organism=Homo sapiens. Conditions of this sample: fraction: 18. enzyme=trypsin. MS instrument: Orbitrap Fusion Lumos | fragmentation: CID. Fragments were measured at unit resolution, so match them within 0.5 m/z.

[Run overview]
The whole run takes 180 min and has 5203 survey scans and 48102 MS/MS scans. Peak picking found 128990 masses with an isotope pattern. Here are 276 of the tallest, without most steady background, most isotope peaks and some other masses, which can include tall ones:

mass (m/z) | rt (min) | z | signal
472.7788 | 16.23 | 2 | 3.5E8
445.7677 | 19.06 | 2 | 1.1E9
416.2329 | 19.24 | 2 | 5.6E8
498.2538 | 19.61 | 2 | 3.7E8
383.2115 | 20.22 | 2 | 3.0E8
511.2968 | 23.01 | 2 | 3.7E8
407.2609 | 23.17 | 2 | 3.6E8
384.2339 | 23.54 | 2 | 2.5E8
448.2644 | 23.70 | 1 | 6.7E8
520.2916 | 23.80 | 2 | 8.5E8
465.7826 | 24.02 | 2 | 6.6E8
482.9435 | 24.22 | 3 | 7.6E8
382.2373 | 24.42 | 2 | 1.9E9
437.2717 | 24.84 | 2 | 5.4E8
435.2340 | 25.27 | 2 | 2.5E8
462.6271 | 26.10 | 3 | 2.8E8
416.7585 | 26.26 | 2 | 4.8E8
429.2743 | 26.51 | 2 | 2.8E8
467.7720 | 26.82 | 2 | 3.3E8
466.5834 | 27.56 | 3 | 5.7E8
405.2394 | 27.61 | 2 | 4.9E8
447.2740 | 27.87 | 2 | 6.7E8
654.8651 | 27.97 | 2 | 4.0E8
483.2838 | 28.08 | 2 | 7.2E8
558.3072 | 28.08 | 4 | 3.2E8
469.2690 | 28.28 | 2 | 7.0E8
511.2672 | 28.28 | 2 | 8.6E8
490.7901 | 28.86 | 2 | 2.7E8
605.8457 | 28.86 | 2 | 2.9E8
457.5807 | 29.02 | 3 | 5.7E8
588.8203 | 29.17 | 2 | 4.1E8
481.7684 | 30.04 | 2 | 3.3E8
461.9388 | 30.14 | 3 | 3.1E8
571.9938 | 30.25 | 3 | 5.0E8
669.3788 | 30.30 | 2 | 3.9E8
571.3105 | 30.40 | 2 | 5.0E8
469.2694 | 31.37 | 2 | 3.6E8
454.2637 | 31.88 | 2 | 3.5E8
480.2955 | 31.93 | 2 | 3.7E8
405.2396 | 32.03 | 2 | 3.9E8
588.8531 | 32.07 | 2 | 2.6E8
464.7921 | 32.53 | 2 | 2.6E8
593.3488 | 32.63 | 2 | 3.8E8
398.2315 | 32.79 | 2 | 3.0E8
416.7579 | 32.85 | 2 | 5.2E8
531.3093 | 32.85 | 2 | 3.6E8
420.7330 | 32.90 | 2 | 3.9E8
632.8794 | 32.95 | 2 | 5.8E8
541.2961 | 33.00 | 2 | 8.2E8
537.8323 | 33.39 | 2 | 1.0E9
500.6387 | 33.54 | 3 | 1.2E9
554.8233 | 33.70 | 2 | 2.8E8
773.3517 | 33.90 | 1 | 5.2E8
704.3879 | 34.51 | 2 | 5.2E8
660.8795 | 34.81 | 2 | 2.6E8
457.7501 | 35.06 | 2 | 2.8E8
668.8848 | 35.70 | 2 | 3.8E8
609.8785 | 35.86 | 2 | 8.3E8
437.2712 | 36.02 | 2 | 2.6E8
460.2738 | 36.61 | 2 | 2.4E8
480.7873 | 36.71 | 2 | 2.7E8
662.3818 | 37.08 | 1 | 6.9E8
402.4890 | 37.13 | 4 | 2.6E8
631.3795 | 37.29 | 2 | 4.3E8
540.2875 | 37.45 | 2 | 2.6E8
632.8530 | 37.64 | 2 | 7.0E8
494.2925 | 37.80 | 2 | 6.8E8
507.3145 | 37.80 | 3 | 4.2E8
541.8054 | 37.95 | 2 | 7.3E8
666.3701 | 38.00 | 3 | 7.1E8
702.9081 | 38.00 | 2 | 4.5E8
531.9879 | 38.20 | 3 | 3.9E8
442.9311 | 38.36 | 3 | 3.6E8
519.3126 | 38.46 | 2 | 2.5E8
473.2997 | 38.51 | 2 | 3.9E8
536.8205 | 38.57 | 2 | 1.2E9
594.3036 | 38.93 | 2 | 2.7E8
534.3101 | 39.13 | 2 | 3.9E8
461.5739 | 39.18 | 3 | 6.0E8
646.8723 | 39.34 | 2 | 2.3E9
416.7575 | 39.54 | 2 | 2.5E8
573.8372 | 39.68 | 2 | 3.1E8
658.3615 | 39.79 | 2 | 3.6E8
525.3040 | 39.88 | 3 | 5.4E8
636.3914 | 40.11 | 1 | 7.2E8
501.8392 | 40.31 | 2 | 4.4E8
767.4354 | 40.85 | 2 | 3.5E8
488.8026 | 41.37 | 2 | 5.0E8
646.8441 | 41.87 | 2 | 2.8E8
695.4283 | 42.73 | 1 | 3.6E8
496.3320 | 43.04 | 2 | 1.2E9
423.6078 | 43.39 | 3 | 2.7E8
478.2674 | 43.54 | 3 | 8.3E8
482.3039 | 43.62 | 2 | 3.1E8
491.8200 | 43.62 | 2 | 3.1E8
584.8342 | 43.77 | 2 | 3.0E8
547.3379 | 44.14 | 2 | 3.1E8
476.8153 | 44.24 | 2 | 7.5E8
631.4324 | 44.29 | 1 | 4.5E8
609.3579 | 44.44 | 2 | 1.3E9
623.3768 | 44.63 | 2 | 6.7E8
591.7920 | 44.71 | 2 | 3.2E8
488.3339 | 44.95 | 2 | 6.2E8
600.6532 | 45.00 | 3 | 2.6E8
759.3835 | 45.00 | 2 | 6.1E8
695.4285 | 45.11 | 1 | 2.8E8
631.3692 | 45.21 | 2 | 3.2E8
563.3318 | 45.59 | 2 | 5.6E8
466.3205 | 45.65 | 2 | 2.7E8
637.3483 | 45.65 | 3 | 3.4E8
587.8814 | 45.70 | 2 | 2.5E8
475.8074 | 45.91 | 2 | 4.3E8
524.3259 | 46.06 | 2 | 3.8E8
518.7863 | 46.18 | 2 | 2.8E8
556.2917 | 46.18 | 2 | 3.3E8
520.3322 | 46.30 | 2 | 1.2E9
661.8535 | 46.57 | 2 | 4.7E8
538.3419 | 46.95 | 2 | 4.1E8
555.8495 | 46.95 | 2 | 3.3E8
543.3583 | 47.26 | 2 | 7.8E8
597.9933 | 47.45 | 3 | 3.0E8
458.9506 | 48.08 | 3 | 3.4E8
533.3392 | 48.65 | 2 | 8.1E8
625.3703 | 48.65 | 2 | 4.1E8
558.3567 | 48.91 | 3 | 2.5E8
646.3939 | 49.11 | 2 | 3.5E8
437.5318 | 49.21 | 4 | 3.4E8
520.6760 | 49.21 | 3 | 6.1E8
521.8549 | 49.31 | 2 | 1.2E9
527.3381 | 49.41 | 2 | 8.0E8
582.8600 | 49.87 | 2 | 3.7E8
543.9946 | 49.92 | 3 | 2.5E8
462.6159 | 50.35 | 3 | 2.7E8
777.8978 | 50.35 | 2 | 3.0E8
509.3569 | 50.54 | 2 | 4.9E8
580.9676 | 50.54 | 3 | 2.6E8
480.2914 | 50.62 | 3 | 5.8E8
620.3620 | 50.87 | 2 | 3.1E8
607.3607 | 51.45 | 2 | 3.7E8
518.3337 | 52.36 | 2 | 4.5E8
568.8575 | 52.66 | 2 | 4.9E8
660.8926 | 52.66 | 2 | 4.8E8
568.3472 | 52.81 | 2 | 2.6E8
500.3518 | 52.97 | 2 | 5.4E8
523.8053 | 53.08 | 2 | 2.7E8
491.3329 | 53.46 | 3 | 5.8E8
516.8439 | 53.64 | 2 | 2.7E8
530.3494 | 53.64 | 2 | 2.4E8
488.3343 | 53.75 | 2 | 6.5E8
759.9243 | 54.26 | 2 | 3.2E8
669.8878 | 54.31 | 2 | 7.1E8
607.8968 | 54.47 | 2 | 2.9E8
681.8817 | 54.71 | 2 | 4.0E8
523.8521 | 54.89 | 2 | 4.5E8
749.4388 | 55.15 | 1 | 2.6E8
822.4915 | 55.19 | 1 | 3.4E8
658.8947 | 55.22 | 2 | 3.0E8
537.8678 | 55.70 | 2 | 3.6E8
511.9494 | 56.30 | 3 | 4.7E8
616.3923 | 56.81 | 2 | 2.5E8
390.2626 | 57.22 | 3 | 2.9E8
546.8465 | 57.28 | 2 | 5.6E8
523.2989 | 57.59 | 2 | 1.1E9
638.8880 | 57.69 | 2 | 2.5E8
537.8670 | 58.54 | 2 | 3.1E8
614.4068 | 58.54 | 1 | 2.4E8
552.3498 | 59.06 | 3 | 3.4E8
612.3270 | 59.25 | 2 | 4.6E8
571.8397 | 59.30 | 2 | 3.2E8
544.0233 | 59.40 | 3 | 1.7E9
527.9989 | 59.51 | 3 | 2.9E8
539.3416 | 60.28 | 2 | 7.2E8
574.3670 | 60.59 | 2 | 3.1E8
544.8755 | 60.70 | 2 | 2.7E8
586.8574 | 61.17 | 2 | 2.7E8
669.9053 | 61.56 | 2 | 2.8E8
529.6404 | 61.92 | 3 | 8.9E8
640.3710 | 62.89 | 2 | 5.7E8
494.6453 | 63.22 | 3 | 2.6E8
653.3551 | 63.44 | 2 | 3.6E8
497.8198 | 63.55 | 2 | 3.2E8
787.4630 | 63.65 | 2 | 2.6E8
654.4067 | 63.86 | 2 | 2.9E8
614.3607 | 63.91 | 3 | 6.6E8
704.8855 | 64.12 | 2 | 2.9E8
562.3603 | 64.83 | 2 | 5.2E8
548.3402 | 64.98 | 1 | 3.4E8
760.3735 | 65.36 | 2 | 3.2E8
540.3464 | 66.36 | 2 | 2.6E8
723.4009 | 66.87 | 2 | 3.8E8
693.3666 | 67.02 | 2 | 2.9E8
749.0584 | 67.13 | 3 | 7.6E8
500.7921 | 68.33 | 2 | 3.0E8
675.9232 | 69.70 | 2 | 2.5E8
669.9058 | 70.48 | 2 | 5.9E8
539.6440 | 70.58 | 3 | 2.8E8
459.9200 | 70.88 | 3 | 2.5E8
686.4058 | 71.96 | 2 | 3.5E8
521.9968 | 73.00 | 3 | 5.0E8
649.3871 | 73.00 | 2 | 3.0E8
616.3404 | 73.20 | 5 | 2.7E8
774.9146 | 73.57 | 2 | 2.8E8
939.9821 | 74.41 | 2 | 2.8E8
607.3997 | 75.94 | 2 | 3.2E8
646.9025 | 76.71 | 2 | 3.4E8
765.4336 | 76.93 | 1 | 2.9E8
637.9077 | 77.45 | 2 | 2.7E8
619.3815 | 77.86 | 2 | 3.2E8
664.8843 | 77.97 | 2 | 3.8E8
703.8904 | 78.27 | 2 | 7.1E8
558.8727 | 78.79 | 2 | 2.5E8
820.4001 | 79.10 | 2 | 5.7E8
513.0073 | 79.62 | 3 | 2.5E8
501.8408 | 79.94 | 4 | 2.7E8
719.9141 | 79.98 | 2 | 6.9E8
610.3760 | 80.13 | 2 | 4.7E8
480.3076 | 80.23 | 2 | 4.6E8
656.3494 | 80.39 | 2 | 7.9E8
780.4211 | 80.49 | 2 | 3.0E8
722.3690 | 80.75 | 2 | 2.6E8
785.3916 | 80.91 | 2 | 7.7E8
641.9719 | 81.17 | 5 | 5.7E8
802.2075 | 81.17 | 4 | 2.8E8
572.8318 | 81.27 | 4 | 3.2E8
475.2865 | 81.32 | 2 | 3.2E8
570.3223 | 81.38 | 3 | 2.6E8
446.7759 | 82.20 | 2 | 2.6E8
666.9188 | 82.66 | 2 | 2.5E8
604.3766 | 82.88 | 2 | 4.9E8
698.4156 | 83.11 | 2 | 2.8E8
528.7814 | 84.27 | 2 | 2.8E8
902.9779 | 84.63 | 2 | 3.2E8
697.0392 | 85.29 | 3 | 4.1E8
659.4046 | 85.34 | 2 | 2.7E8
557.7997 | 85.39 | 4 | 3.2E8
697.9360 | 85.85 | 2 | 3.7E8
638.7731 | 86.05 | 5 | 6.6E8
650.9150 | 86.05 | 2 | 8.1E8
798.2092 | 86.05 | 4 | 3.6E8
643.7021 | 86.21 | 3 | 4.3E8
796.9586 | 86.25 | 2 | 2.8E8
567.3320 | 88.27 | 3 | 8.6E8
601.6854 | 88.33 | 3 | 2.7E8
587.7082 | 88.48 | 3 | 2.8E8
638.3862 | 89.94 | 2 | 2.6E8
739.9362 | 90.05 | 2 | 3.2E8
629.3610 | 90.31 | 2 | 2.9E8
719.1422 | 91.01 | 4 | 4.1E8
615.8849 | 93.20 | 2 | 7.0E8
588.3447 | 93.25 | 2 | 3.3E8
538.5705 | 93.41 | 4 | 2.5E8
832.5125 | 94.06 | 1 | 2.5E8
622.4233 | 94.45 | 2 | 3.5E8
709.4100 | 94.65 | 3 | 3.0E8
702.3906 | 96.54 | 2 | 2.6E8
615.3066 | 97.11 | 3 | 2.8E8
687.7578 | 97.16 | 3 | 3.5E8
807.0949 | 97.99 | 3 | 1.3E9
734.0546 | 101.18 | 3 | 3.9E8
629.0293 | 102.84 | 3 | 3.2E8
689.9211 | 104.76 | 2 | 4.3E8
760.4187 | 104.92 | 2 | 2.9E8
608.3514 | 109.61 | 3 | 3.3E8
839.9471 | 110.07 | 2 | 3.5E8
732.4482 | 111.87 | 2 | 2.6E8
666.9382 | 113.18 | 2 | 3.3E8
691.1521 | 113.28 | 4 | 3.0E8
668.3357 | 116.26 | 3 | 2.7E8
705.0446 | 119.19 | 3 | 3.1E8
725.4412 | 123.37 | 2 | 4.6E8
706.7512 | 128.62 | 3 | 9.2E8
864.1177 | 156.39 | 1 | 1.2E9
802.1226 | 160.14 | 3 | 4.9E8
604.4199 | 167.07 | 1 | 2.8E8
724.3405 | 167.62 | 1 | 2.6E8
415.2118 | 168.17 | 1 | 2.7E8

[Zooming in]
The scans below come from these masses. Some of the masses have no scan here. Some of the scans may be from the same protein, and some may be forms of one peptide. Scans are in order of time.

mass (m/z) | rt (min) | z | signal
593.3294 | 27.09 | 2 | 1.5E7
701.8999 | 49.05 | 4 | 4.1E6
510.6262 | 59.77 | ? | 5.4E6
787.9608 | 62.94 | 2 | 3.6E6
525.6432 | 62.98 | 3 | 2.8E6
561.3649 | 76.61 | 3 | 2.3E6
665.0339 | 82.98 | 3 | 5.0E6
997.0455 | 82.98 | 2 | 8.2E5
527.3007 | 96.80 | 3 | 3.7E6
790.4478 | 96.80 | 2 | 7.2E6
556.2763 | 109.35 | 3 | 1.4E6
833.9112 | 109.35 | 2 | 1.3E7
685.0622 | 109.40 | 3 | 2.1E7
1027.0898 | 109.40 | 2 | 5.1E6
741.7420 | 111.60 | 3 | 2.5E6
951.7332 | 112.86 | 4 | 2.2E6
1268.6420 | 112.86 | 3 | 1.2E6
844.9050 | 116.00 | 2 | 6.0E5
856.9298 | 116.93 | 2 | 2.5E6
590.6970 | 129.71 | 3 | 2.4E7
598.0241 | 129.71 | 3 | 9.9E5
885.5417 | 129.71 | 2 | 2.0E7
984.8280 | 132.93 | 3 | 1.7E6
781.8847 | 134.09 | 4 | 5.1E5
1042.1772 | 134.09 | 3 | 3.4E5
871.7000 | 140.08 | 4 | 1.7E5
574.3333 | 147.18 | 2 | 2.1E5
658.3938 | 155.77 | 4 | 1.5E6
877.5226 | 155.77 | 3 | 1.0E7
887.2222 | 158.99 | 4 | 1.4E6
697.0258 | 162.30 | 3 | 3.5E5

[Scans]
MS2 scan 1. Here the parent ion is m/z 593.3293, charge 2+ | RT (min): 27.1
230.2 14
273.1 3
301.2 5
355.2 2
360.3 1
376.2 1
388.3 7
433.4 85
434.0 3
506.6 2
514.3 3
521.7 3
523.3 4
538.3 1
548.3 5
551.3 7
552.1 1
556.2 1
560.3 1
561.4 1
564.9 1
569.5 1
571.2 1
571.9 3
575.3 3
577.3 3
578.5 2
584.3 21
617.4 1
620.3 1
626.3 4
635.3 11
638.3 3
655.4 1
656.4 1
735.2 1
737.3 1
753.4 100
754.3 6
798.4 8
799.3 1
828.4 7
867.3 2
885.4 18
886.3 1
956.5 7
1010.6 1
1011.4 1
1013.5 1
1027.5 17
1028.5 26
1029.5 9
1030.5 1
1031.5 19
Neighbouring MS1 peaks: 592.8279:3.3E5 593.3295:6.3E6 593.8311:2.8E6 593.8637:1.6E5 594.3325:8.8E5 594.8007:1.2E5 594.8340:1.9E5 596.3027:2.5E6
Ion assignments: 753.4 b5 | 433.4 y2 | 584.3 p-H2O²⁺ | 885.4 y6 | 635.3 y4 | 798.4 y5 | 551.3 b3 | 388.3 b2 | 754.3 b5 iso1 | 548.3 y3 | 301.2 b1 | 523.3 a3 | 638.3 b4 | 273.1 a1 | 552.1 b3 iso1 | 886.3 y6 iso1 | 799.3 y5 iso1
Peptide call: (tmt)-ASYSDGK(tmt)
ID confidence: confident
Close rivals: none in contention
Source protein: DNA mismatch repair protein Mlh1 (MLH1, P40692)

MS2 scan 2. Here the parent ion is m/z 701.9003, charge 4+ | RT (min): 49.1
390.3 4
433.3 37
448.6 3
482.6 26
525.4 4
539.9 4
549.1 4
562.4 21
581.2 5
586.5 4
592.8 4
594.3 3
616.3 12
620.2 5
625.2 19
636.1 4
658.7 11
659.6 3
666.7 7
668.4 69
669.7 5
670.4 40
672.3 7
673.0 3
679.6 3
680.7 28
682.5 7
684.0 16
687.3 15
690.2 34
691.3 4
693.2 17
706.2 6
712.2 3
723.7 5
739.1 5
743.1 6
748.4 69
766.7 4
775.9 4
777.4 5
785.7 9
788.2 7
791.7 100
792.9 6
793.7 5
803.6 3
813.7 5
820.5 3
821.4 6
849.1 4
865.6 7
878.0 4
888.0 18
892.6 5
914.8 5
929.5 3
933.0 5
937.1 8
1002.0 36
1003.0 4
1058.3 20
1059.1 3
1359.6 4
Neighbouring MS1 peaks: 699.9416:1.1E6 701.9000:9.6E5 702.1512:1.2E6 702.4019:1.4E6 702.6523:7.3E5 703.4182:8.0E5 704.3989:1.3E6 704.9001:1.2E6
Ion assignments: 791.7 b14³⁺ | 668.4 b11³⁺ | 748.4 b13³⁺ | 433.3 y2 | 1002.0 b11²⁺ | 690.2 y4 | 680.7 y10²⁺ | 562.4 y3 | 1058.3 b12²⁺ | 625.2 b10³⁺ | 888.0 b9²⁺ | 937.1 b10²⁺ | 691.3 y4 iso1 | 1359.6 y10
Peptide call: (tmt)-QK(tmt)EK(tmt)EDAQEVELQEGK(tmt)
ID confidence: confident
Close rivals: none in contention
Source protein: A-kinase anchor protein 12 (AKAP12, Q02952)

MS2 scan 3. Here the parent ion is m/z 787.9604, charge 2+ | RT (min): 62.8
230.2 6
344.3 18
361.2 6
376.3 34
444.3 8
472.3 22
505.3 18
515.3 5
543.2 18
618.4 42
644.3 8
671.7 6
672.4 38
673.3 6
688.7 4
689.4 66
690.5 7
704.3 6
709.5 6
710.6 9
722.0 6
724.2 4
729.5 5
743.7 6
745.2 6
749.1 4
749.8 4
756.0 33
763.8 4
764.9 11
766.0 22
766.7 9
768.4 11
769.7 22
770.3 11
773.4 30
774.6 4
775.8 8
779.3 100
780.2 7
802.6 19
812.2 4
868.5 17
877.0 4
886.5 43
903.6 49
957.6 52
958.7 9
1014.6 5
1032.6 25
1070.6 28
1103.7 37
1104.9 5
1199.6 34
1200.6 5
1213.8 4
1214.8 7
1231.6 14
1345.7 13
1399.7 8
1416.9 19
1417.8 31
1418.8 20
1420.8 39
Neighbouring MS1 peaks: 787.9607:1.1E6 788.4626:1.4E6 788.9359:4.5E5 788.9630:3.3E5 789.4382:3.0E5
Ion assignments: 779.3 p-H2O²⁺ | 689.4 y4 | 957.6 b7 | 903.6 y6 | 886.5 b6 | 618.4 y3 | 672.4 b4 | 1103.7 y8 | 376.3 y1 | 1199.6 b9 | 773.4 b5 | 1070.6 b8 | 1032.6 y7 | 472.3 b2 | 802.6 y5 | 505.3 y2 | 543.2 b3 | 344.3 b1 | 868.5 b6-H2O | 1231.6 y9 | 958.7 b7 iso1 | 644.3 a4 | 444.3 a2 | 1214.8 y9-NH3 | 690.5 y4 iso1 | 673.3 b4 iso1 | 1014.6 y7-H2O | 1200.6 b9 iso1 | 515.3 a3 | 1104.9 y8 iso1 | 774.6 b5 iso1 | 1213.8 y9-H2O
Peptide call: (tmt)-NQAETIALEK(tmt)
ID confidence: confident
Close rivals: none in contention
Source protein: Protein CASP (CUX1, Q13948)

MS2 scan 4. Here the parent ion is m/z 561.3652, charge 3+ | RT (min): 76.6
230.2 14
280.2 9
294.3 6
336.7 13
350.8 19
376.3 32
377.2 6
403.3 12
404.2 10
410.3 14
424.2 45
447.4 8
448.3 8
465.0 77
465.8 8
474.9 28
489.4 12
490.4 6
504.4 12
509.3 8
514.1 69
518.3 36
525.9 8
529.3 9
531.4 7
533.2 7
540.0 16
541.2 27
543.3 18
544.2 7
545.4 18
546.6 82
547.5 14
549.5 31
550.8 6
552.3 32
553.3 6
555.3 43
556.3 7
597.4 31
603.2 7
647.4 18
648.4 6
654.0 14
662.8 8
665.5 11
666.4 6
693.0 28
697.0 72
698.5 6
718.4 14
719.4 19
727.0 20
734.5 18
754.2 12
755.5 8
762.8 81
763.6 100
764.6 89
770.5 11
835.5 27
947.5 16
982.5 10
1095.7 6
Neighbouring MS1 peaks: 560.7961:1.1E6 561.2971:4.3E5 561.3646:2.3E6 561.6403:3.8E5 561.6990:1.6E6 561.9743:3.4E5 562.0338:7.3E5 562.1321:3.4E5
Ion assignments: 424.2 b3²⁺ | 555.3 p-H2O³⁺ | 518.3 b5²⁺ | 376.3 y1 | 597.4 b7²⁺ | 474.9 b4²⁺ | 835.5 y6 | 350.8 b2²⁺ | 734.5 y5 | 647.4 y4 | 654.0 b8²⁺ | 489.4 y2 | 982.5 y7 | 509.3 b5-H2O²⁺ | 648.4 y4 iso1 | 377.2 y1 iso1 | 1095.7 y8 | 294.3 b1²⁺
Peptide call: (tmt)-K(tmt)LFTSTGLK(tmt)
ID confidence: confident
Close rivals: none in contention
Source protein: A-kinase anchor protein 12 (AKAP12, Q02952)

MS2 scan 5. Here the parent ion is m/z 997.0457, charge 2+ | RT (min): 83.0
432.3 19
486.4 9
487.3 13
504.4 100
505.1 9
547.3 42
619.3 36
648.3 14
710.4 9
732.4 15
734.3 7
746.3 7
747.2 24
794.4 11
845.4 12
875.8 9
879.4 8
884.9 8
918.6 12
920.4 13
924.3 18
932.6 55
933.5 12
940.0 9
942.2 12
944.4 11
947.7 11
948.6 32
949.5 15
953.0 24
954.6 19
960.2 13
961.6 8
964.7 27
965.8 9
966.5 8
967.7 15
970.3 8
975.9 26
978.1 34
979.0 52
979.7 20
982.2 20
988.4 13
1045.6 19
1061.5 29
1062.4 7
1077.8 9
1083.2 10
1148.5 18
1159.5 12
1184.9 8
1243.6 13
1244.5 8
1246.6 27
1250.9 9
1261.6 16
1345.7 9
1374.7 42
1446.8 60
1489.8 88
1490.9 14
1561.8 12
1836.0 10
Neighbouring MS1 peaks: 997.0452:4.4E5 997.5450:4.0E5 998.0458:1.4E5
Ion assignments: 504.4 y2 | 1489.8 b12 | 1446.8 y11 | 932.6 y6 | 547.3 b3 | 1374.7 b11 | 619.3 y3 | 948.6 b7 | 1061.5 b8 | 1246.6 y9 | 747.2 b5 | 432.3 b2 | 1045.6 y7 | 1148.5 b9 | 1261.6 b10 | 949.5 b7 iso1 | 732.4 y4 | 648.3 b4 | 1490.9 b12 iso1 | 1243.6 b10-H2O | 487.3 y2-NH3 | 988.4 p-H2O²⁺ | 920.4 a7 | 933.5 y6 iso1 | 845.4 y5 | 1561.8 y12 | 1159.5 y8 | 486.4 y2-H2O | 1345.7 y10 | 1244.5 b10-H2O iso1 | 1062.4 b8 iso1
Peptide call: (tmt)-SDDTVSNISLIDQK(tmt)
ID confidence: confident
Close rivals: none in contention
Source protein: Zinc finger protein 654 (ZNF654, Q8IZM8)

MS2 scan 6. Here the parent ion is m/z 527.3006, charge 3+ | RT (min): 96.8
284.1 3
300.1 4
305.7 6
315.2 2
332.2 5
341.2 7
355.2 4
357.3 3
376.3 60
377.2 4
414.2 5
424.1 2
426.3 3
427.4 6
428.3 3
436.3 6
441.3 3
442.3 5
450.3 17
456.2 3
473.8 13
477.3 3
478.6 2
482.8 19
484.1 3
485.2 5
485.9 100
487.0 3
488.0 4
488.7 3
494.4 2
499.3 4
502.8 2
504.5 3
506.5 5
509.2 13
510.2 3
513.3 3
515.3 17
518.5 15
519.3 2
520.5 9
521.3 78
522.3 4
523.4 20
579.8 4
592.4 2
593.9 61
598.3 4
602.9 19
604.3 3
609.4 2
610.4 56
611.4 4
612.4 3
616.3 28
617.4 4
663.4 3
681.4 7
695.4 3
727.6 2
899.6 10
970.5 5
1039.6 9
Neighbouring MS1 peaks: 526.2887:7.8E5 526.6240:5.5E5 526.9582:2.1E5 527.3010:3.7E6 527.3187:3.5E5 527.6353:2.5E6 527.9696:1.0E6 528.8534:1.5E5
Ion assignments: 485.9 b7²⁺ | 521.3 p-H2O³⁺ | 593.9 b9-H2O²⁺ | 376.3 y1 | 610.4 y3 | 616.3 b4 | 523.4 y2 | 482.8 y6²⁺ | 450.3 b6²⁺ | 515.3 b3 | 473.8 y6-H2O²⁺ | 899.6 b6 | 520.5 b8-H2O²⁺ | 1039.6 b8-H2O | 681.4 y4 | 970.5 b7 | 598.3 b4-H2O | 377.2 y1 iso1 | 617.4 b4 iso1 | 663.4 y4-H2O | 695.4 b5-H2O | 592.4 y3-H2O
Peptide call: (tmt)-EGVTPWASFK(tmt)
ID confidence: confident
Close rivals: none in contention
Source protein: A-kinase anchor protein 12 (AKAP12, Q02952)

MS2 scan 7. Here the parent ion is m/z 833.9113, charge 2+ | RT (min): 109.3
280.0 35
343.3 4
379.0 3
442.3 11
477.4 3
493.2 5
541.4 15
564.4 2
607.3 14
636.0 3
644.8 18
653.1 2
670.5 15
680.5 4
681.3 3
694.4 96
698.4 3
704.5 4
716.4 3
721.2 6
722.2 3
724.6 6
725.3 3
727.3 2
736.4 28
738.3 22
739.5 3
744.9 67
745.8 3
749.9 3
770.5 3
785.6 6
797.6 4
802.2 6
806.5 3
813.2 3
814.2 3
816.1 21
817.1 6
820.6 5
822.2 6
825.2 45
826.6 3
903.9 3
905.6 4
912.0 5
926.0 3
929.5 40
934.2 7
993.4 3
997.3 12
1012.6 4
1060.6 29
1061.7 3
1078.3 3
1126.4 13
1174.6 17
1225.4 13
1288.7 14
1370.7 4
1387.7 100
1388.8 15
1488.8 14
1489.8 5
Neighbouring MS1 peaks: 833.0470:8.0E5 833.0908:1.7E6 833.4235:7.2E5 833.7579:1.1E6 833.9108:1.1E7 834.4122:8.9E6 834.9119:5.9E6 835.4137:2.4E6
Ion assignments: 1387.7 b10 | 825.2 p-H2O²⁺ | 929.5 b6 | 280.0 y2 | 1060.6 b7 | 738.3 y6 | 1174.6 b8 | 670.5 b4 | 541.4 b3 | 1388.8 b10 iso1 | 607.3 y5 | 1288.7 b9 | 1488.8 b11 | 1126.4 y9 | 1225.4 y10 | 997.3 y8 | 442.3 b2 | 721.2 y6-NH3 | 1489.8 b11 iso1 | 493.2 y4 | 343.3 b1 | 1370.7 b10-NH3 | 1061.7 b7 iso1 | 722.2 y6-NH3 iso1
Peptide call: (tmt)-LVVEC(cam)VMNNVTC(cam)
ID confidence: confident
Close rivals: none in contention
Source protein: Fatty acid-binding protein 5 (FABP5, Q01469)

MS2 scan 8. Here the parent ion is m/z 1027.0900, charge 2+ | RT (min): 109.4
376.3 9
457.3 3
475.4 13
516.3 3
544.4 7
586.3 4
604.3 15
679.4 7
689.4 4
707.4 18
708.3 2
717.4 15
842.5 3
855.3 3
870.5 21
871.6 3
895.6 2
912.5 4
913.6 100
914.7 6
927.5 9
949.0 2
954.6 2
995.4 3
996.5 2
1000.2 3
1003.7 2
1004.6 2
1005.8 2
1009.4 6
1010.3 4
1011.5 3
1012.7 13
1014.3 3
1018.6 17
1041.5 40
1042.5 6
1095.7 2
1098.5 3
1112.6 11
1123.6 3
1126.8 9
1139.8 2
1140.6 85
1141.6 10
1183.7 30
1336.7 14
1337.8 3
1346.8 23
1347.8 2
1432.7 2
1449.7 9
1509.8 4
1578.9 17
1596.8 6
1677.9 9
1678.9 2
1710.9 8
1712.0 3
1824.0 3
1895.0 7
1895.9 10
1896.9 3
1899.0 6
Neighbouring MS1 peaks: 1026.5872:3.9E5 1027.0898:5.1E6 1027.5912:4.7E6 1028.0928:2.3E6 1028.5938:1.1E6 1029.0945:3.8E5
Ion assignments: 913.6 y6 | 1140.6 b8 | 1041.5 b7 | 1183.7 y9 | 1346.8 y10 | 870.5 b5 | 707.4 b4 | 1578.9 b12 | 604.3 y3 | 717.4 y4 | 1336.7 b10 | 475.4 y2 | 1012.7 y7 | 1112.6 a8 | 1141.6 b8 iso1 | 376.3 y1 | 1126.8 y8 | 927.5 b6 | 1677.9 b13 | 1449.7 b11 | 1710.9 y13 | 679.4 a4 | 544.4 b3 | 914.7 y6 iso1 | 1042.5 b7 iso1 | 1596.8 y12 | 1509.8 y11 | 689.4 b4-H2O | 586.3 y3-H2O | 457.3 b2 | 842.5 a5 | 1712.0 y13 iso1 | 1337.8 b10 iso1 | 516.3 a3 | 1123.6 b8-NH3 | 871.6 b5 iso1 | 708.3 b4 iso1 | 1432.7 b11-NH3 | 1678.9 b13 iso1 | 1347.8 y10 iso1 | 895.6 y6-H2O
Peptide call: (tmt)-LNSYYGNVPVIEVK(tmt)
ID confidence: confident
Close rivals: none in contention
Source protein: Putative pre-mRNA-splicing factor ATP-dependent RNA helicase DHX32 (DHX32, Q7L7V1)

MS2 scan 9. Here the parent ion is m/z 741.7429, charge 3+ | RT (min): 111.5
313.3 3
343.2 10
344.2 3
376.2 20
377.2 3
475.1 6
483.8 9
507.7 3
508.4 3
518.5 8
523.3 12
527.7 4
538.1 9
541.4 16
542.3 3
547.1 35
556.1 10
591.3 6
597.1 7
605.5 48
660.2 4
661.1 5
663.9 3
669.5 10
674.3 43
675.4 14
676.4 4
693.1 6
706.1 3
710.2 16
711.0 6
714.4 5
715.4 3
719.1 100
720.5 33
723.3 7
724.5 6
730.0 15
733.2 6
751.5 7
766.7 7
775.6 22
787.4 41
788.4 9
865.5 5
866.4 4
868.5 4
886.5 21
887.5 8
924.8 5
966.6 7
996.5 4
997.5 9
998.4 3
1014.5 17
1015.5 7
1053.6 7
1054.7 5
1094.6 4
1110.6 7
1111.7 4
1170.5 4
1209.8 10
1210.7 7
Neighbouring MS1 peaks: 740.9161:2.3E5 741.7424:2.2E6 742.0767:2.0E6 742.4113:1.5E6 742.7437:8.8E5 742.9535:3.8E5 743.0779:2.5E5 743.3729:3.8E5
Ion assignments: 719.1 b12²⁺ | 605.5 b10²⁺ | 674.3 y3 | 787.4 y4 | 547.1 b9-H2O²⁺ | 775.6 b13²⁺ | 886.5 y5 | 376.2 y1 | 1014.5 y6 | 541.4 b3 | 675.4 y3 iso1 | 523.3 y2 | 343.2 b1 | 669.5 b11²⁺ | 556.1 b9²⁺ | 1209.8 b10 | 483.8 b7²⁺ | 788.4 y4 iso1 | 997.5 y6-NH3 | 887.5 y5 iso1 | 518.5 b8-H2O²⁺ | 1053.6 b8 | 1015.5 y6 iso1 | 751.5 b5 | 1210.7 b10 iso1 | 1110.6 b9 | 966.6 b7 | 865.5 b6 | 1054.7 b8 iso1 | 868.5 y5-H2O | 996.5 y6-H2O | 1111.7 b9 iso1 | 1170.5 y8 | 377.2 y1 iso1 | 998.4 y6-NH3 iso1 | 542.3 b3 iso1
Peptide call: (tmt)-IPTPLNTSGVQVIC(triox)M(ox)K(tmt)
ID confidence: fairly confident
Close rivals: none in contention
Source protein: AP-2 complex subunit mu (AP2M1, Q96CW1)

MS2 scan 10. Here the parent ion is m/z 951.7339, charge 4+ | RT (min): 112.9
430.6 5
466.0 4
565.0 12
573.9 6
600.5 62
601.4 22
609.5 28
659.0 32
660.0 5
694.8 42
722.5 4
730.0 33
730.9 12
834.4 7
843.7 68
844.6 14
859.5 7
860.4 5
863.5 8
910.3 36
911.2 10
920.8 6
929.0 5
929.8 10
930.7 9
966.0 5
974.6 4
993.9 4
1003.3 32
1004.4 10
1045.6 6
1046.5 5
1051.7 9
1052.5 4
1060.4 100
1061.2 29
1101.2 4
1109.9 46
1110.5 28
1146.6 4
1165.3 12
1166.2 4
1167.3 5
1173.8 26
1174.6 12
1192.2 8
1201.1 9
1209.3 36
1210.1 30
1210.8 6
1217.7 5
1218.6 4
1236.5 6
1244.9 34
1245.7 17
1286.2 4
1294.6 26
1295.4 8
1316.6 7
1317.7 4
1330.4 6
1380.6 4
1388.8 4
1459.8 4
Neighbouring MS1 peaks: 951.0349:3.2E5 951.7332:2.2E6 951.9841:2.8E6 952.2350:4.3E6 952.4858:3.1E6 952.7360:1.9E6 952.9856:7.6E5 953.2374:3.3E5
Ion assignments: 1060.4 y18²⁺ | 843.7 b15²⁺ | 1109.9 y19²⁺ | 1209.3 y21²⁺ | 910.3 y15²⁺ | 1244.9 y22²⁺ | 730.0 b13²⁺ | 659.0 b11²⁺ | 1003.3 y17²⁺ | 609.5 b10²⁺ | 1294.6 y23²⁺ | 1173.8 y20²⁺ | 859.5 b6 | 1316.6 b11 | 929.0 b17²⁺ | 1217.7 b10 | 860.4 b6 iso1 | 974.6 y16²⁺ | 1317.7 b11 iso1 | 1218.6 b10 iso1 | 722.5 y12²⁺ | 1146.6 b9
Peptide call: (tmt)-QISSTLADTAVAAQVNGEPYDLERPLETDSDLR
ID confidence: confident
Close rivals: none in contention
Source protein: Threonine--tRNA ligase, mitochondrial (TARS2, Q9BW92)

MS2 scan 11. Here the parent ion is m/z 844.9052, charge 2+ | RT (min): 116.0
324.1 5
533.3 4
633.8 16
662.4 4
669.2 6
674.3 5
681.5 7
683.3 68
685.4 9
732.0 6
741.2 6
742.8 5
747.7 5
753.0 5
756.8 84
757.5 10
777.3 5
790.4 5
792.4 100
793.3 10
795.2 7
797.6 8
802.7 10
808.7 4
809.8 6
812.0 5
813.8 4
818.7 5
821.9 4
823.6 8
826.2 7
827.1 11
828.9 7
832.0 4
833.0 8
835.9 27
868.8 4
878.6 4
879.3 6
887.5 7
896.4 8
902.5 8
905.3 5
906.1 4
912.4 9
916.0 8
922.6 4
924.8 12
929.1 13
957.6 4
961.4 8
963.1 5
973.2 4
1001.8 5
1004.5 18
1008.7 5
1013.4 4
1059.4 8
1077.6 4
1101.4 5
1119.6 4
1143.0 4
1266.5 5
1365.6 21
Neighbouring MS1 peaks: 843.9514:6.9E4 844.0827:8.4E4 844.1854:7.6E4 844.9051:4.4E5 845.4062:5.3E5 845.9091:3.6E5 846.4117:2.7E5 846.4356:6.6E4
Ion assignments: 835.9 p-H2O²⁺ | 1365.6 b10 | 1004.5 b7 | 685.4 y6 | 887.5 b6-H2O | 905.3 b6 | 324.1 y3 | 790.4 b5 | 1266.5 b9 | 1119.6 b8 | 662.4 b4 | 533.3 b3
Peptide call: (tmt)-FGVEQDVDM(ox)VFAS
ID confidence: fairly confident
Close rivals: none in contention
Source protein: Pyruvate kinase PKM (PKM, P14618)

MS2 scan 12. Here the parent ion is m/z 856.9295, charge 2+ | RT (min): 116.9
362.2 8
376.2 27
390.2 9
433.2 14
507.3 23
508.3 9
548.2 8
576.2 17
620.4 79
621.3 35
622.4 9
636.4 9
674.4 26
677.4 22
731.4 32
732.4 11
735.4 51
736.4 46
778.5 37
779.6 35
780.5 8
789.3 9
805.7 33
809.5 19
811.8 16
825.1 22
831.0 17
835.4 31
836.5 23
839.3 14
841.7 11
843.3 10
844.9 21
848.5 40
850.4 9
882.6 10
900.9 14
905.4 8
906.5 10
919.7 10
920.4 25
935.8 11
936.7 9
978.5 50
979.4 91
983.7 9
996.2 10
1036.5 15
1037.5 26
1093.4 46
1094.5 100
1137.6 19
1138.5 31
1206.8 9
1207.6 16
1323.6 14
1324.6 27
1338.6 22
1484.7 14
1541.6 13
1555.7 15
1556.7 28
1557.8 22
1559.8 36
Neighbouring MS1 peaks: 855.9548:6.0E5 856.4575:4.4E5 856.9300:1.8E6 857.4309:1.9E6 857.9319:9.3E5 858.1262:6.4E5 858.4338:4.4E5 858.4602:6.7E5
Ion assignments: 620.4 y3 | 735.4 y4 | 978.5 b5 | 1093.4 b6 | 621.3 y3 iso1 | 376.2 y1 | 507.3 y2 | 677.4 b3 | 1137.6 y7 | 576.2 b2 | 1036.5 y6 | 1323.6 y8 | 390.2 b1 | 850.4 y5 | 508.3 y2 iso1 | 362.2 a1 | 548.2 a2
Peptide call: (tmt)-C(cam)WTWDDIMK(tmt)
ID confidence: confident
Close rivals: none in contention
Source protein: N(6)-adenosine-methyltransferase non-catalytic subunit METTL14 (METTL14, Q9HCE5)

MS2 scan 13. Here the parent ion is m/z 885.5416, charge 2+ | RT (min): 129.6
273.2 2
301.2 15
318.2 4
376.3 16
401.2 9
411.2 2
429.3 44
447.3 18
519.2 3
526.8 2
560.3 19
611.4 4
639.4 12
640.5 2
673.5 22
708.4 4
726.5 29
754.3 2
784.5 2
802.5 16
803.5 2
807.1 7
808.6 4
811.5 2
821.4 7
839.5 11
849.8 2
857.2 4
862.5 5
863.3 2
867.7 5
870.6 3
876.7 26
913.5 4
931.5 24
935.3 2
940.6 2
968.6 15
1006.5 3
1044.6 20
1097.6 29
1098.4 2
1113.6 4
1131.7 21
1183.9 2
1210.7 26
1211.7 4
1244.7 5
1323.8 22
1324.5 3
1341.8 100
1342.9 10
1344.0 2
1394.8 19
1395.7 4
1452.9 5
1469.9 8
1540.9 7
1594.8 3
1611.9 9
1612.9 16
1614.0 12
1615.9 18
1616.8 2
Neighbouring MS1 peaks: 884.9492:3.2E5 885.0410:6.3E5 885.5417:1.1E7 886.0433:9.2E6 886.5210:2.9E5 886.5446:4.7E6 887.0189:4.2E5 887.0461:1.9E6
Ion assignments: 1341.8 y10 | 429.3 b2 | 1097.6 b8 | 726.5 b5 | 876.7 p-H2O²⁺ | 1210.7 b9 | 931.5 y6 | 673.5 y4 | 1323.8 b10 | 1131.7 y8 | 1044.6 y7 | 560.3 y3 | 1394.8 b11 | 447.3 y2 | 802.5 y5 | 376.3 y1 | 301.2 b1 | 968.6 b7 | 639.4 b4 | 839.5 b6 | 1342.9 y10 iso1 | 401.2 a2 | 1469.9 y11 | 821.4 b6-H2O | 1244.7 y9 | 1452.9 y11-NH3 | 913.5 y6-H2O | 1211.7 b9 iso1 | 611.4 a4 | 708.4 b5-H2O | 1113.6 y8-H2O | 1395.7 b11 iso1 | 803.5 y5 iso1 | 811.5 a6 | 411.2 b2-H2O | 1098.4 b8 iso1 | 940.6 a7 | 640.5 b4 iso1 | 273.2 a1 | 784.5 y5-H2O
Peptide call: (tmt)-AQPLSLEELLAK(tmt)
ID confidence: confident
Close rivals: none in contention
Source protein: Probable ATP-dependent RNA helicase DDX23 (DDX23, Q9BUQ8)

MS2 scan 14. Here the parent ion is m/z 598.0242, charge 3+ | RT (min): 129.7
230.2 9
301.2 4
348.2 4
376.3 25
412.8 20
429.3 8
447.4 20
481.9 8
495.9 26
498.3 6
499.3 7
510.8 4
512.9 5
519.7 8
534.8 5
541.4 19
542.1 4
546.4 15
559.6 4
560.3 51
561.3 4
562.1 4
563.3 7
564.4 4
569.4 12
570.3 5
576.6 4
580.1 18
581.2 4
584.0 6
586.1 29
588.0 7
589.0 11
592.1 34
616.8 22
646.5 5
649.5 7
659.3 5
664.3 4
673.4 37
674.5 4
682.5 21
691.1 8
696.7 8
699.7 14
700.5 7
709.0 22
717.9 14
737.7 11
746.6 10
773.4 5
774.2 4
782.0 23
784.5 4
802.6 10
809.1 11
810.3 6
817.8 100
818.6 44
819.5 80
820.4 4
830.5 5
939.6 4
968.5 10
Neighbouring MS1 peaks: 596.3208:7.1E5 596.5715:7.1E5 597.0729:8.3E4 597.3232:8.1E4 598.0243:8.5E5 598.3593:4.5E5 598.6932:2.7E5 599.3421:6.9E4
Ion assignments: no assignments
Peptide call: unknown

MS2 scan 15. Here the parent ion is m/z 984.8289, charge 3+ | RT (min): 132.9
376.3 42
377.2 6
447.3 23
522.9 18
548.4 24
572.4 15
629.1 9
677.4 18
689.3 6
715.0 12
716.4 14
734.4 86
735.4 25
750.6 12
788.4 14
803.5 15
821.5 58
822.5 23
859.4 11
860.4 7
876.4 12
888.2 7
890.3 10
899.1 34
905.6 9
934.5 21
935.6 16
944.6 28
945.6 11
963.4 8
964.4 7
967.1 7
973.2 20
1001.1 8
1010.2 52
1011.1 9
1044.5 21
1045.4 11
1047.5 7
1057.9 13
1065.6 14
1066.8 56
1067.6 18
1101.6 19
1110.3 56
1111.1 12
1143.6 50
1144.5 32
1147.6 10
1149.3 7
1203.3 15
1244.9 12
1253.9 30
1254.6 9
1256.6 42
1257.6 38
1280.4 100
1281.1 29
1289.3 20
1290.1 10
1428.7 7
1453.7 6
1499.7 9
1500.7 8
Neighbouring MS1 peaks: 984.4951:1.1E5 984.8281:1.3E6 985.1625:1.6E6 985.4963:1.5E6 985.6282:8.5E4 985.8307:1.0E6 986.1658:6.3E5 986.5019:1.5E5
Ion assignments: 1280.4 b24-H2O²⁺ | 734.4 y5 | 821.5 y6 | 1066.8 b19²⁺ | 1110.3 b20²⁺ | 1010.2 b18²⁺ | 1143.6 b10 | 376.3 y1 | 1256.6 b11 | 1257.6 b11 iso1 | 1144.5 b10 iso1 | 944.6 b17²⁺ | 735.4 y5 iso1 | 548.4 y3 | 822.5 y6 iso1 | 447.3 y2 | 1044.5 b9 | 934.5 y7 | 1289.3 b24²⁺ | 677.4 y4 | 522.9 b9²⁺ | 935.6 y7 iso1 | 572.4 b10²⁺ | 803.5 y6-H2O | 1203.3 b22²⁺ | 1065.6 y8 | 716.4 y5-H2O | 788.4 b6 | 750.6 b14²⁺ | 715.0 b13²⁺ | 859.4 b7 | 1045.4 b9 iso1 | 905.6 y15²⁺ | 1499.7 b14 | 1500.7 b14 iso1 | 1001.1 b18-H2O²⁺ | 1428.7 b13 | 888.2 b16²⁺ | 860.4 b7 iso1 | 377.2 y1 iso1 | 1453.7 y11 | 689.3 b5
Peptide call: (tmt)-AEGSDVANAVLDGADC(cam)IMLSGETAK(tmt)
ID confidence: confident
Close rivals: none in contention
Source protein: Pyruvate kinase PKM (PKM, P14618)

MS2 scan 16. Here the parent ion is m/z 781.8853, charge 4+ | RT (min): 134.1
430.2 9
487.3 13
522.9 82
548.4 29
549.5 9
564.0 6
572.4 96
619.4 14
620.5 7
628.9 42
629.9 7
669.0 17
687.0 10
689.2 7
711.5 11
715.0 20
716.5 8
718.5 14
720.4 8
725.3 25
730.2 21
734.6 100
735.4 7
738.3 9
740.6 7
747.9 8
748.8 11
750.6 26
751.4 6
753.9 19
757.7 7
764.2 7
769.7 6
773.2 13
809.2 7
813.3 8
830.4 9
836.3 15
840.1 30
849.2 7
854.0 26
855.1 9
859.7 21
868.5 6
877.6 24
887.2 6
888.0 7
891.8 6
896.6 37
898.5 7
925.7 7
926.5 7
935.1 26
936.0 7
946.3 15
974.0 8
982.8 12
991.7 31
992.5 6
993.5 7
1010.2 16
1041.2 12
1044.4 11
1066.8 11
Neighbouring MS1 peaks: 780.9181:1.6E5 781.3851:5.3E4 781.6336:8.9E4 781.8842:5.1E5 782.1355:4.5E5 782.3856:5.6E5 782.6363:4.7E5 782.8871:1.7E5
Against scan 15, the neutral mass is about 172.05 Da heavier. Shared peaks include that scan's b9, b9²⁺, b10²⁺, b13²⁺, b14²⁺, b16²⁺, b18²⁺ and b19²⁺. Shifted by that mass, divided by the ion's charge: scan 15's y1 to 548.4 (y3 here), y2 to 619.4 (y4 here), y3 to 720.4 (y5 here), y6 to 993.5 (y8 here), y15²⁺ to 991.7 (y17²⁺ here).
Ion assignments: 572.4 b10²⁺ | 522.9 b9²⁺ | 628.9 b11²⁺ | 991.7 y17²⁺ | 840.1 y14-H2O²⁺ | 548.4 y3 | 935.1 y16²⁺ | 750.6 b14²⁺ | 877.6 y15²⁺ | 715.0 b13²⁺ | 1010.2 b18²⁺ | 619.4 y4 | 487.3 b3 | 1041.2 y18²⁺ | 1066.8 b19²⁺ | 1044.4 b9 | 549.5 y3 iso1 | 430.2 b2 | 813.3 y13²⁺ | 720.4 y5 | 888.0 b16²⁺ | 993.5 y8 | 620.5 y4 iso1
Peptide call: (tmt)-AEGSDVANAVLDGADC(cam)IMLSGETAK(tmt)GD
ID confidence: confident
Close rivals: none in contention
Source protein: Pyruvate kinase PKM (PKM, P14618)

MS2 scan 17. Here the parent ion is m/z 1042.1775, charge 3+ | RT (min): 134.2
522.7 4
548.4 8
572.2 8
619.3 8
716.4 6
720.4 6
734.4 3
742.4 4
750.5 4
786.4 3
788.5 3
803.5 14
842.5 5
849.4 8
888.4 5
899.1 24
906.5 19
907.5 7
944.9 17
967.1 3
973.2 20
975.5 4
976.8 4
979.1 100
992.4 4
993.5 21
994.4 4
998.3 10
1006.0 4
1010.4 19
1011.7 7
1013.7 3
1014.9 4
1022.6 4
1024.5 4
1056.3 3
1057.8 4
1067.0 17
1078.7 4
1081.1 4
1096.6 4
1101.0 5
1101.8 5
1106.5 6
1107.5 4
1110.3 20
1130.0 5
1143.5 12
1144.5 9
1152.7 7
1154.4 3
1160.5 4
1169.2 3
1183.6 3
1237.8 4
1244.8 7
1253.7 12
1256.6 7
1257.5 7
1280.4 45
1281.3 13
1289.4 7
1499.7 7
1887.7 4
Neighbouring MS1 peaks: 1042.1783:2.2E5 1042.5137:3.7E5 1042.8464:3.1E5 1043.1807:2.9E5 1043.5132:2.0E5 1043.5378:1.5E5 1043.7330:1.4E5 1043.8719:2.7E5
Same neutral mass as scan 16, at another charge and at about the same time. Recurring here: scan 16's b10²⁺, b14²⁺, b18²⁺, y3, y4, y5 and y8.
Ion assignments: 979.1 b25³⁺ | 1280.4 b24-H2O²⁺ | 993.5 y8 | 1110.3 b20²⁺ | 1010.4 b18²⁺ | 906.5 y7 | 944.9 b17²⁺ | 1253.7 b23²⁺ | 1143.5 b10 | 1144.5 b10 iso1 | 619.3 y4 | 572.2 b10²⁺ | 548.4 y3 | 907.5 y7 iso1 | 1499.7 b14 | 1256.6 b11 | 1257.5 b11 iso1 | 720.4 y5 | 1106.5 y9 | 1101.0 b20-H2O²⁺ | 994.4 y8 iso1 | 750.5 b14²⁺ | 975.5 y8-H2O | 1107.5 y9 iso1 | 1169.2 y21²⁺ | 788.5 b6
Peptide call: (tmt)-AEGSDVANAVLDGADC(cam)IMLSGETAK(tmt)GD
ID confidence: confident
Close rivals: none in contention
Source protein: Pyruvate kinase PKM (PKM, P14618)

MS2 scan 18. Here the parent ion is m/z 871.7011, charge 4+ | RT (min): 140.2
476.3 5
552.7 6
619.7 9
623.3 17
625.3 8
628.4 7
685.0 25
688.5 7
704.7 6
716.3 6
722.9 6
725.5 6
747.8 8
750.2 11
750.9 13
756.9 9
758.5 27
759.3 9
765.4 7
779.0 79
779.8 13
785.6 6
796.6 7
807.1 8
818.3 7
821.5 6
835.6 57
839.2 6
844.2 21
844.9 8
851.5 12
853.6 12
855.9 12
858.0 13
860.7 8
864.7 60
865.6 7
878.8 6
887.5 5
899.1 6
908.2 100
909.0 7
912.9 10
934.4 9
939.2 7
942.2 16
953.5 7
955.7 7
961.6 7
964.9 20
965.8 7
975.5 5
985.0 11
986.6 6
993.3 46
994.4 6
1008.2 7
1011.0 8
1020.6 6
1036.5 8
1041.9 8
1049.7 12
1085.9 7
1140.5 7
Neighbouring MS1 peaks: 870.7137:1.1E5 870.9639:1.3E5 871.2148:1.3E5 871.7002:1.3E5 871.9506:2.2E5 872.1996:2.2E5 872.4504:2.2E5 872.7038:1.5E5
Ion assignments: 908.2 y13²⁺ | 779.0 b11²⁺ | 864.7 y12²⁺ | 835.6 b12²⁺ | 993.3 y15²⁺ or b6 | 758.5 y10²⁺ | 964.9 y14²⁺ | 623.3 b3 | 1049.7 y16-H2O²⁺ | 985.0 b15²⁺ | 1140.5 b7 | 1020.6 b16²⁺ | 975.5 b6-H2O | 476.3 b2
Peptide call: (tmt)-M(ox)VM(ox)PSWFDLMGLSPDAPEDEAGIK(tmt)K(tmt)
ID confidence: confident
Close rivals: none in contention
Source protein: Acyl-protein thioesterase 2 (LYPLA2, O95372)

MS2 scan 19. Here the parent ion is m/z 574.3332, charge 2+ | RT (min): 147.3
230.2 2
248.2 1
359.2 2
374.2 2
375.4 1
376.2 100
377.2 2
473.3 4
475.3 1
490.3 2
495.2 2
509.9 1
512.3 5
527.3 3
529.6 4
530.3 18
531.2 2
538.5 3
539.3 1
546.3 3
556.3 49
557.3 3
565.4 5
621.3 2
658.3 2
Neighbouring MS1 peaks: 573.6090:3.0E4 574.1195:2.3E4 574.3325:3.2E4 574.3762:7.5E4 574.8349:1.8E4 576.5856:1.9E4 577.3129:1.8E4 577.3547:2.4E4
Ion assignments: no assignments
Peptide call: no confident match

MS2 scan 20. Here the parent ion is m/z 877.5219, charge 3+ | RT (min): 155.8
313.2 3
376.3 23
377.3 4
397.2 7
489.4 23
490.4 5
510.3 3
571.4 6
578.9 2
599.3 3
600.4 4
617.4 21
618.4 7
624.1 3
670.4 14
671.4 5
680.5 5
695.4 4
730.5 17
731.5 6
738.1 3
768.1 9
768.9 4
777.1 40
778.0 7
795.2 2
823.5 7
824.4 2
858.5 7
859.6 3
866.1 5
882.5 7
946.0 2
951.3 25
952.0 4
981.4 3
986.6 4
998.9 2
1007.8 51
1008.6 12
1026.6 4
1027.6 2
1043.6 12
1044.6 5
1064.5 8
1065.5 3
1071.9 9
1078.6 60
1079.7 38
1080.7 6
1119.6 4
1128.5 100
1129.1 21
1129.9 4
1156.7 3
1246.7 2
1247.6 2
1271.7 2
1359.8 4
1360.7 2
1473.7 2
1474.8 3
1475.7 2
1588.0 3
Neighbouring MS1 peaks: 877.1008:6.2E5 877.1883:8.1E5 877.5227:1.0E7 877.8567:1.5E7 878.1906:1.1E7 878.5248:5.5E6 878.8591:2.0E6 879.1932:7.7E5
Ion assignments: 1128.5 b19²⁺ | 1078.6 b8 | 1007.8 b17²⁺ | 777.1 y12²⁺ | 1079.7 b8 iso1 | 951.3 b16²⁺ | 376.3 y1 | 489.4 y2 | 617.4 y3 | 730.5 y4 | 670.4 b4 | 1043.6 y7 | 768.1 y12-H2O²⁺ | 1071.9 b18²⁺ | 858.5 y5 | 882.5 b6 | 618.4 y3 iso1 | 571.4 b3 | 731.5 y4 iso1 | 490.4 y2 iso1 | 1044.6 y7 iso1 | 680.5 b11²⁺ | 866.1 y14-H2O²⁺ | 600.4 y3-NH3 | 986.6 y6 | 377.3 y1 iso1 | 1026.6 y7-NH3 | 1359.8 b11 | 1588.0 b13 | 1474.8 b12 | 738.1 b12²⁺ | 624.1 b10²⁺ | 859.6 y5 iso1 | 1156.7 y8 | 1475.7 b12 iso1 | 1027.6 y7-NH3 iso1 | 1271.7 y9 | 1246.7 b10 | 578.9 y8²⁺ | 1247.6 b10 iso1 | 1360.7 b11 iso1
Peptide call: (tmt)-LIDVPDPVPALDLGQQLQLK(tmt)
ID confidence: confident
Close rivals: none in contention
Source protein: Protein CASP (CUX1, Q13948)

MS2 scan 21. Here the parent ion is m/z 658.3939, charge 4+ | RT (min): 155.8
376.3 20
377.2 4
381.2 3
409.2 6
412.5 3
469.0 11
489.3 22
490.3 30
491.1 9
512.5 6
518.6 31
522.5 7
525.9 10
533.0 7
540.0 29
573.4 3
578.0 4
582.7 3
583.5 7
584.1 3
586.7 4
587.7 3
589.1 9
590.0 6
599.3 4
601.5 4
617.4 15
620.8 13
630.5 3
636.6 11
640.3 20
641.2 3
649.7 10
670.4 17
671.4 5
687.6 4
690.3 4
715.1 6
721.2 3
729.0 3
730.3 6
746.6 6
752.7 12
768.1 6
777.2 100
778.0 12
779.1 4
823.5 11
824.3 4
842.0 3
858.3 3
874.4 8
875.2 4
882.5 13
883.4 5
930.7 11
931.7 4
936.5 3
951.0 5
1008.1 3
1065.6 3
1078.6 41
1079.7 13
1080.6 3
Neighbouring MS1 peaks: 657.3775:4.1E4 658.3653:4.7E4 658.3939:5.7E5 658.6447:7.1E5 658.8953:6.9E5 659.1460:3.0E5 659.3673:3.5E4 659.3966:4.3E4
The same neutral mass as scan 20, at another charge and at about the same time. Recurring here: scan 20's b4, b6, b8, b16²⁺, y1, y2, y3 and y12²⁺.
Ion assignments: 777.2 y12²⁺ | 1078.6 b8 | 490.3 b7²⁺ | 540.0 b8²⁺ | 489.3 y2 | 376.3 y1 | 670.4 b4 | 617.4 y3 | 1079.7 b8 iso1 | 882.5 b6 | 636.6 y9²⁺ | 883.4 b6 iso1 | 951.0 b16²⁺ | 377.2 y1 iso1
Peptide call: (tmt)-LIDVPDPVPALDLGQQLQLK(tmt)
ID confidence: confident
Close rivals: none in contention
Source protein: Protein CASP (CUX1, Q13948)

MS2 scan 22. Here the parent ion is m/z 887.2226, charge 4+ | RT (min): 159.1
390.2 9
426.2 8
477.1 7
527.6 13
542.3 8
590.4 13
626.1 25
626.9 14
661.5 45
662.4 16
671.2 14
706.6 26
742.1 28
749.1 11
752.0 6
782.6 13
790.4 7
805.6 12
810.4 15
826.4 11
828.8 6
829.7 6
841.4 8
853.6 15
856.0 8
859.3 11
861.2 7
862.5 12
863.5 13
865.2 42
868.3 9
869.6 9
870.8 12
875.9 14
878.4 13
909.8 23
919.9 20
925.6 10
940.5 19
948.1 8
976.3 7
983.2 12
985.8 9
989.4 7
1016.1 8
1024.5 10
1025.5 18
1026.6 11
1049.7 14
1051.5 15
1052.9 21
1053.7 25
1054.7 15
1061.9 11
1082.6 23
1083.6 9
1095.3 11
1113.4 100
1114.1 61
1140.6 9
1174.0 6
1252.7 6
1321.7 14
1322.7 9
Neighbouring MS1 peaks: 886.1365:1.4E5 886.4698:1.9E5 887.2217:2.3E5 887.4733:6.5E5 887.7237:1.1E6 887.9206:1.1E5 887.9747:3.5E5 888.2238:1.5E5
Ion assignments: 1113.4 y22²⁺ | 661.5 b11²⁺ | 865.2 y16²⁺ | 909.8 b17²⁺ | 1082.6 b8 | 1025.5 b7 | 1051.5 b20²⁺ | 1321.7 b11 | 590.4 y5 | 862.5 b6 | 1026.6 b7 iso1 | 1083.6 b8 iso1 | 1322.7 b11 iso1 | 985.8 y19²⁺ | 390.2 y3 | 856.0 y16-H2O²⁺ | 477.1 y4 | 790.4 y7 | 752.0 y14²⁺
Peptide call: (tmt)-EATALFYGPAAPASGALPEGQVDSLLSIISSQR
ID confidence: fairly confident
Close rivals: none in contention
Source protein: Protein CASP (CUX1, Q13948)

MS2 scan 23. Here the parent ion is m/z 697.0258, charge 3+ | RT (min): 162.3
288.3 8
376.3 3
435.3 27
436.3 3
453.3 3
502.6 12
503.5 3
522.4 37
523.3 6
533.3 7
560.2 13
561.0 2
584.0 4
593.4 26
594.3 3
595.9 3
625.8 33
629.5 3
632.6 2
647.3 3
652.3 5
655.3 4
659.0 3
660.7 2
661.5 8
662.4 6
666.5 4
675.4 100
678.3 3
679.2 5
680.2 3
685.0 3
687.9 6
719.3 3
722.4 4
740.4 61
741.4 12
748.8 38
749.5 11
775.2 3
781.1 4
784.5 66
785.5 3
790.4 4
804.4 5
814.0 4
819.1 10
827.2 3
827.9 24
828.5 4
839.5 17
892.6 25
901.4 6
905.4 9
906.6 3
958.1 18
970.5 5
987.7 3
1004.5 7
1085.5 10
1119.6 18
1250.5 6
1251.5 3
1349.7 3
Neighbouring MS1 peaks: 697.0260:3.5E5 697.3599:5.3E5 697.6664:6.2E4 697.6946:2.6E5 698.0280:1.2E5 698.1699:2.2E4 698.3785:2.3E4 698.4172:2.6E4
Against scan 11, this peptide measures about 400.26 Da heavier. Shared peaks include scan 11's b3, b5, b6, b7 and b8. Shifted by that mass: that scan's y6 to 1085.5 (y9 here).
Ion assignments: 675.4 b10²⁺ | 784.5 b12²⁺ | 740.4 y6 | 748.8 b11²⁺ | 522.4 y4 | 625.8 b9²⁺ | 435.3 y3 | 593.4 y5 | 892.6 b14-H2O²⁺ | 827.9 b13²⁺ | 958.1 b15²⁺ | 1119.6 b8 | 839.5 y7 | 560.2 b8²⁺ | 741.4 y6 iso1 | 819.1 b13-H2O²⁺ | 1085.5 y9 | 905.4 b6 | 288.3 y2 | 1004.5 b7 | 533.3 b3 | 1250.5 b9 | 523.3 y4 iso1 | 901.4 b14²⁺ | 970.5 y8 | 666.5 b10-H2O²⁺ | 790.4 b5 | 722.4 y6-H2O | 1349.7 b10 | 906.6 b6 iso1 | 1251.5 b9 iso1 | 436.3 y3 iso1 | 594.3 y5 iso1
Peptide call: (tmt)-FGVEQDVDMVFASFIR
ID confidence: confident
Close rivals: none in contention
Source protein: Pyruvate kinase PKM (PKM, P14618)

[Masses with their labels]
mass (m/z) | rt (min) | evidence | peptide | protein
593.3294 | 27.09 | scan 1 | (tmt)-ASYSDGK(tmt) | MLH1
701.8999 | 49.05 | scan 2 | (tmt)-QK(tmt)EK(tmt)EDAQEVELQEGK(tmt) | AKAP12
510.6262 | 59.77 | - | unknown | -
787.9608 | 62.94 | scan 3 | (tmt)-NQAETIALEK(tmt) | CUX1
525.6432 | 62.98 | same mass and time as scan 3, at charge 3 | (tmt)-NQAETIALEK(tmt) | CUX1
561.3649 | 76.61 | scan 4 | (tmt)-K(tmt)LFTSTGLK(tmt) | AKAP12
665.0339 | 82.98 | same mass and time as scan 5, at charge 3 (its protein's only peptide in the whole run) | (tmt)-SDDTVSNISLIDQK(tmt) | ZNF654 (rests on one peptide)
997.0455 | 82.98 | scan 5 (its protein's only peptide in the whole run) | (tmt)-SDDTVSNISLIDQK(tmt) | ZNF654 (rests on one peptide)
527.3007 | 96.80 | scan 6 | (tmt)-EGVTPWASFK(tmt) | AKAP12
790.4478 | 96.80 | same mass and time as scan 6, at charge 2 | (tmt)-EGVTPWASFK(tmt) | AKAP12
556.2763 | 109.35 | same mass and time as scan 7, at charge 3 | (tmt)-LVVEC(cam)VMNNVTC(cam) | FABP5
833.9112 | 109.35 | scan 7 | (tmt)-LVVEC(cam)VMNNVTC(cam) | FABP5
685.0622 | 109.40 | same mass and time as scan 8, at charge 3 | (tmt)-LNSYYGNVPVIEVK(tmt) | DHX32
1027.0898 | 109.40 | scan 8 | (tmt)-LNSYYGNVPVIEVK(tmt) | DHX32
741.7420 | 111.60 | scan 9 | (tmt)-IPTPLNTSGVQVIC(triox)M(ox)K(tmt) | AP2M1
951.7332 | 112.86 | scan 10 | (tmt)-QISSTLADTAVAAQVNGEPYDLERPLETDSDLR | TARS2
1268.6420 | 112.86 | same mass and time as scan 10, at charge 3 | (tmt)-QISSTLADTAVAAQVNGEPYDLERPLETDSDLR | TARS2
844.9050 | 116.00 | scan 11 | (tmt)-FGVEQDVDM(ox)VFAS | PKM
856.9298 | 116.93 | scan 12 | (tmt)-C(cam)WTWDDIMK(tmt) | METTL14
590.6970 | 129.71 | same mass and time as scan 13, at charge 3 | (tmt)-AQPLSLEELLAK(tmt) | DDX23
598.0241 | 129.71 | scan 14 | unknown | -
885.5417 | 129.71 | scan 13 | (tmt)-AQPLSLEELLAK(tmt) | DDX23
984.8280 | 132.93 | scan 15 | (tmt)-AEGSDVANAVLDGADC(cam)IMLSGETAK(tmt) | PKM
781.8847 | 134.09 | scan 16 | (tmt)-AEGSDVANAVLDGADC(cam)IMLSGETAK(tmt)GD | PKM
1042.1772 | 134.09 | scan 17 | (tmt)-AEGSDVANAVLDGADC(cam)IMLSGETAK(tmt)GD | PKM
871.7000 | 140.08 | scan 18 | (tmt)-M(ox)VM(ox)PSWFDLMGLSPDAPEDEAGIK(tmt)K(tmt) | LYPLA2
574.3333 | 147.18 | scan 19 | unknown | -
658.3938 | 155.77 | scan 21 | (tmt)-LIDVPDPVPALDLGQQLQLK(tmt) | CUX1
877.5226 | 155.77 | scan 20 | (tmt)-LIDVPDPVPALDLGQQLQLK(tmt) | CUX1
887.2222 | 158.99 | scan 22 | (tmt)-EATALFYGPAAPASGALPEGQVDSLLSIISSQR | CUX1
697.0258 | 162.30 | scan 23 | (tmt)-FGVEQDVDMVFASFIR | PKM

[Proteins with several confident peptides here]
- Scans 2, 4 and 6: 3 peptides of A-kinase anchor protein 12 (AKAP12, Q02952). These scans cover residues 518-526, 605-614 and 1735-1750 of its 1782 residues.
- Scans 3, 20, 21 and 22: 3 peptides of Protein CASP (CUX1, Q13948). These scans cover residues 96-115, 166-175 and 477-509 of its 678 residues.
- Scans 11, 15, 16, 17 and 23: 4 peptides of Pyruvate kinase PKM (PKM, P14618). These scans cover residues 231-246 and 343-369 of its 531 residues.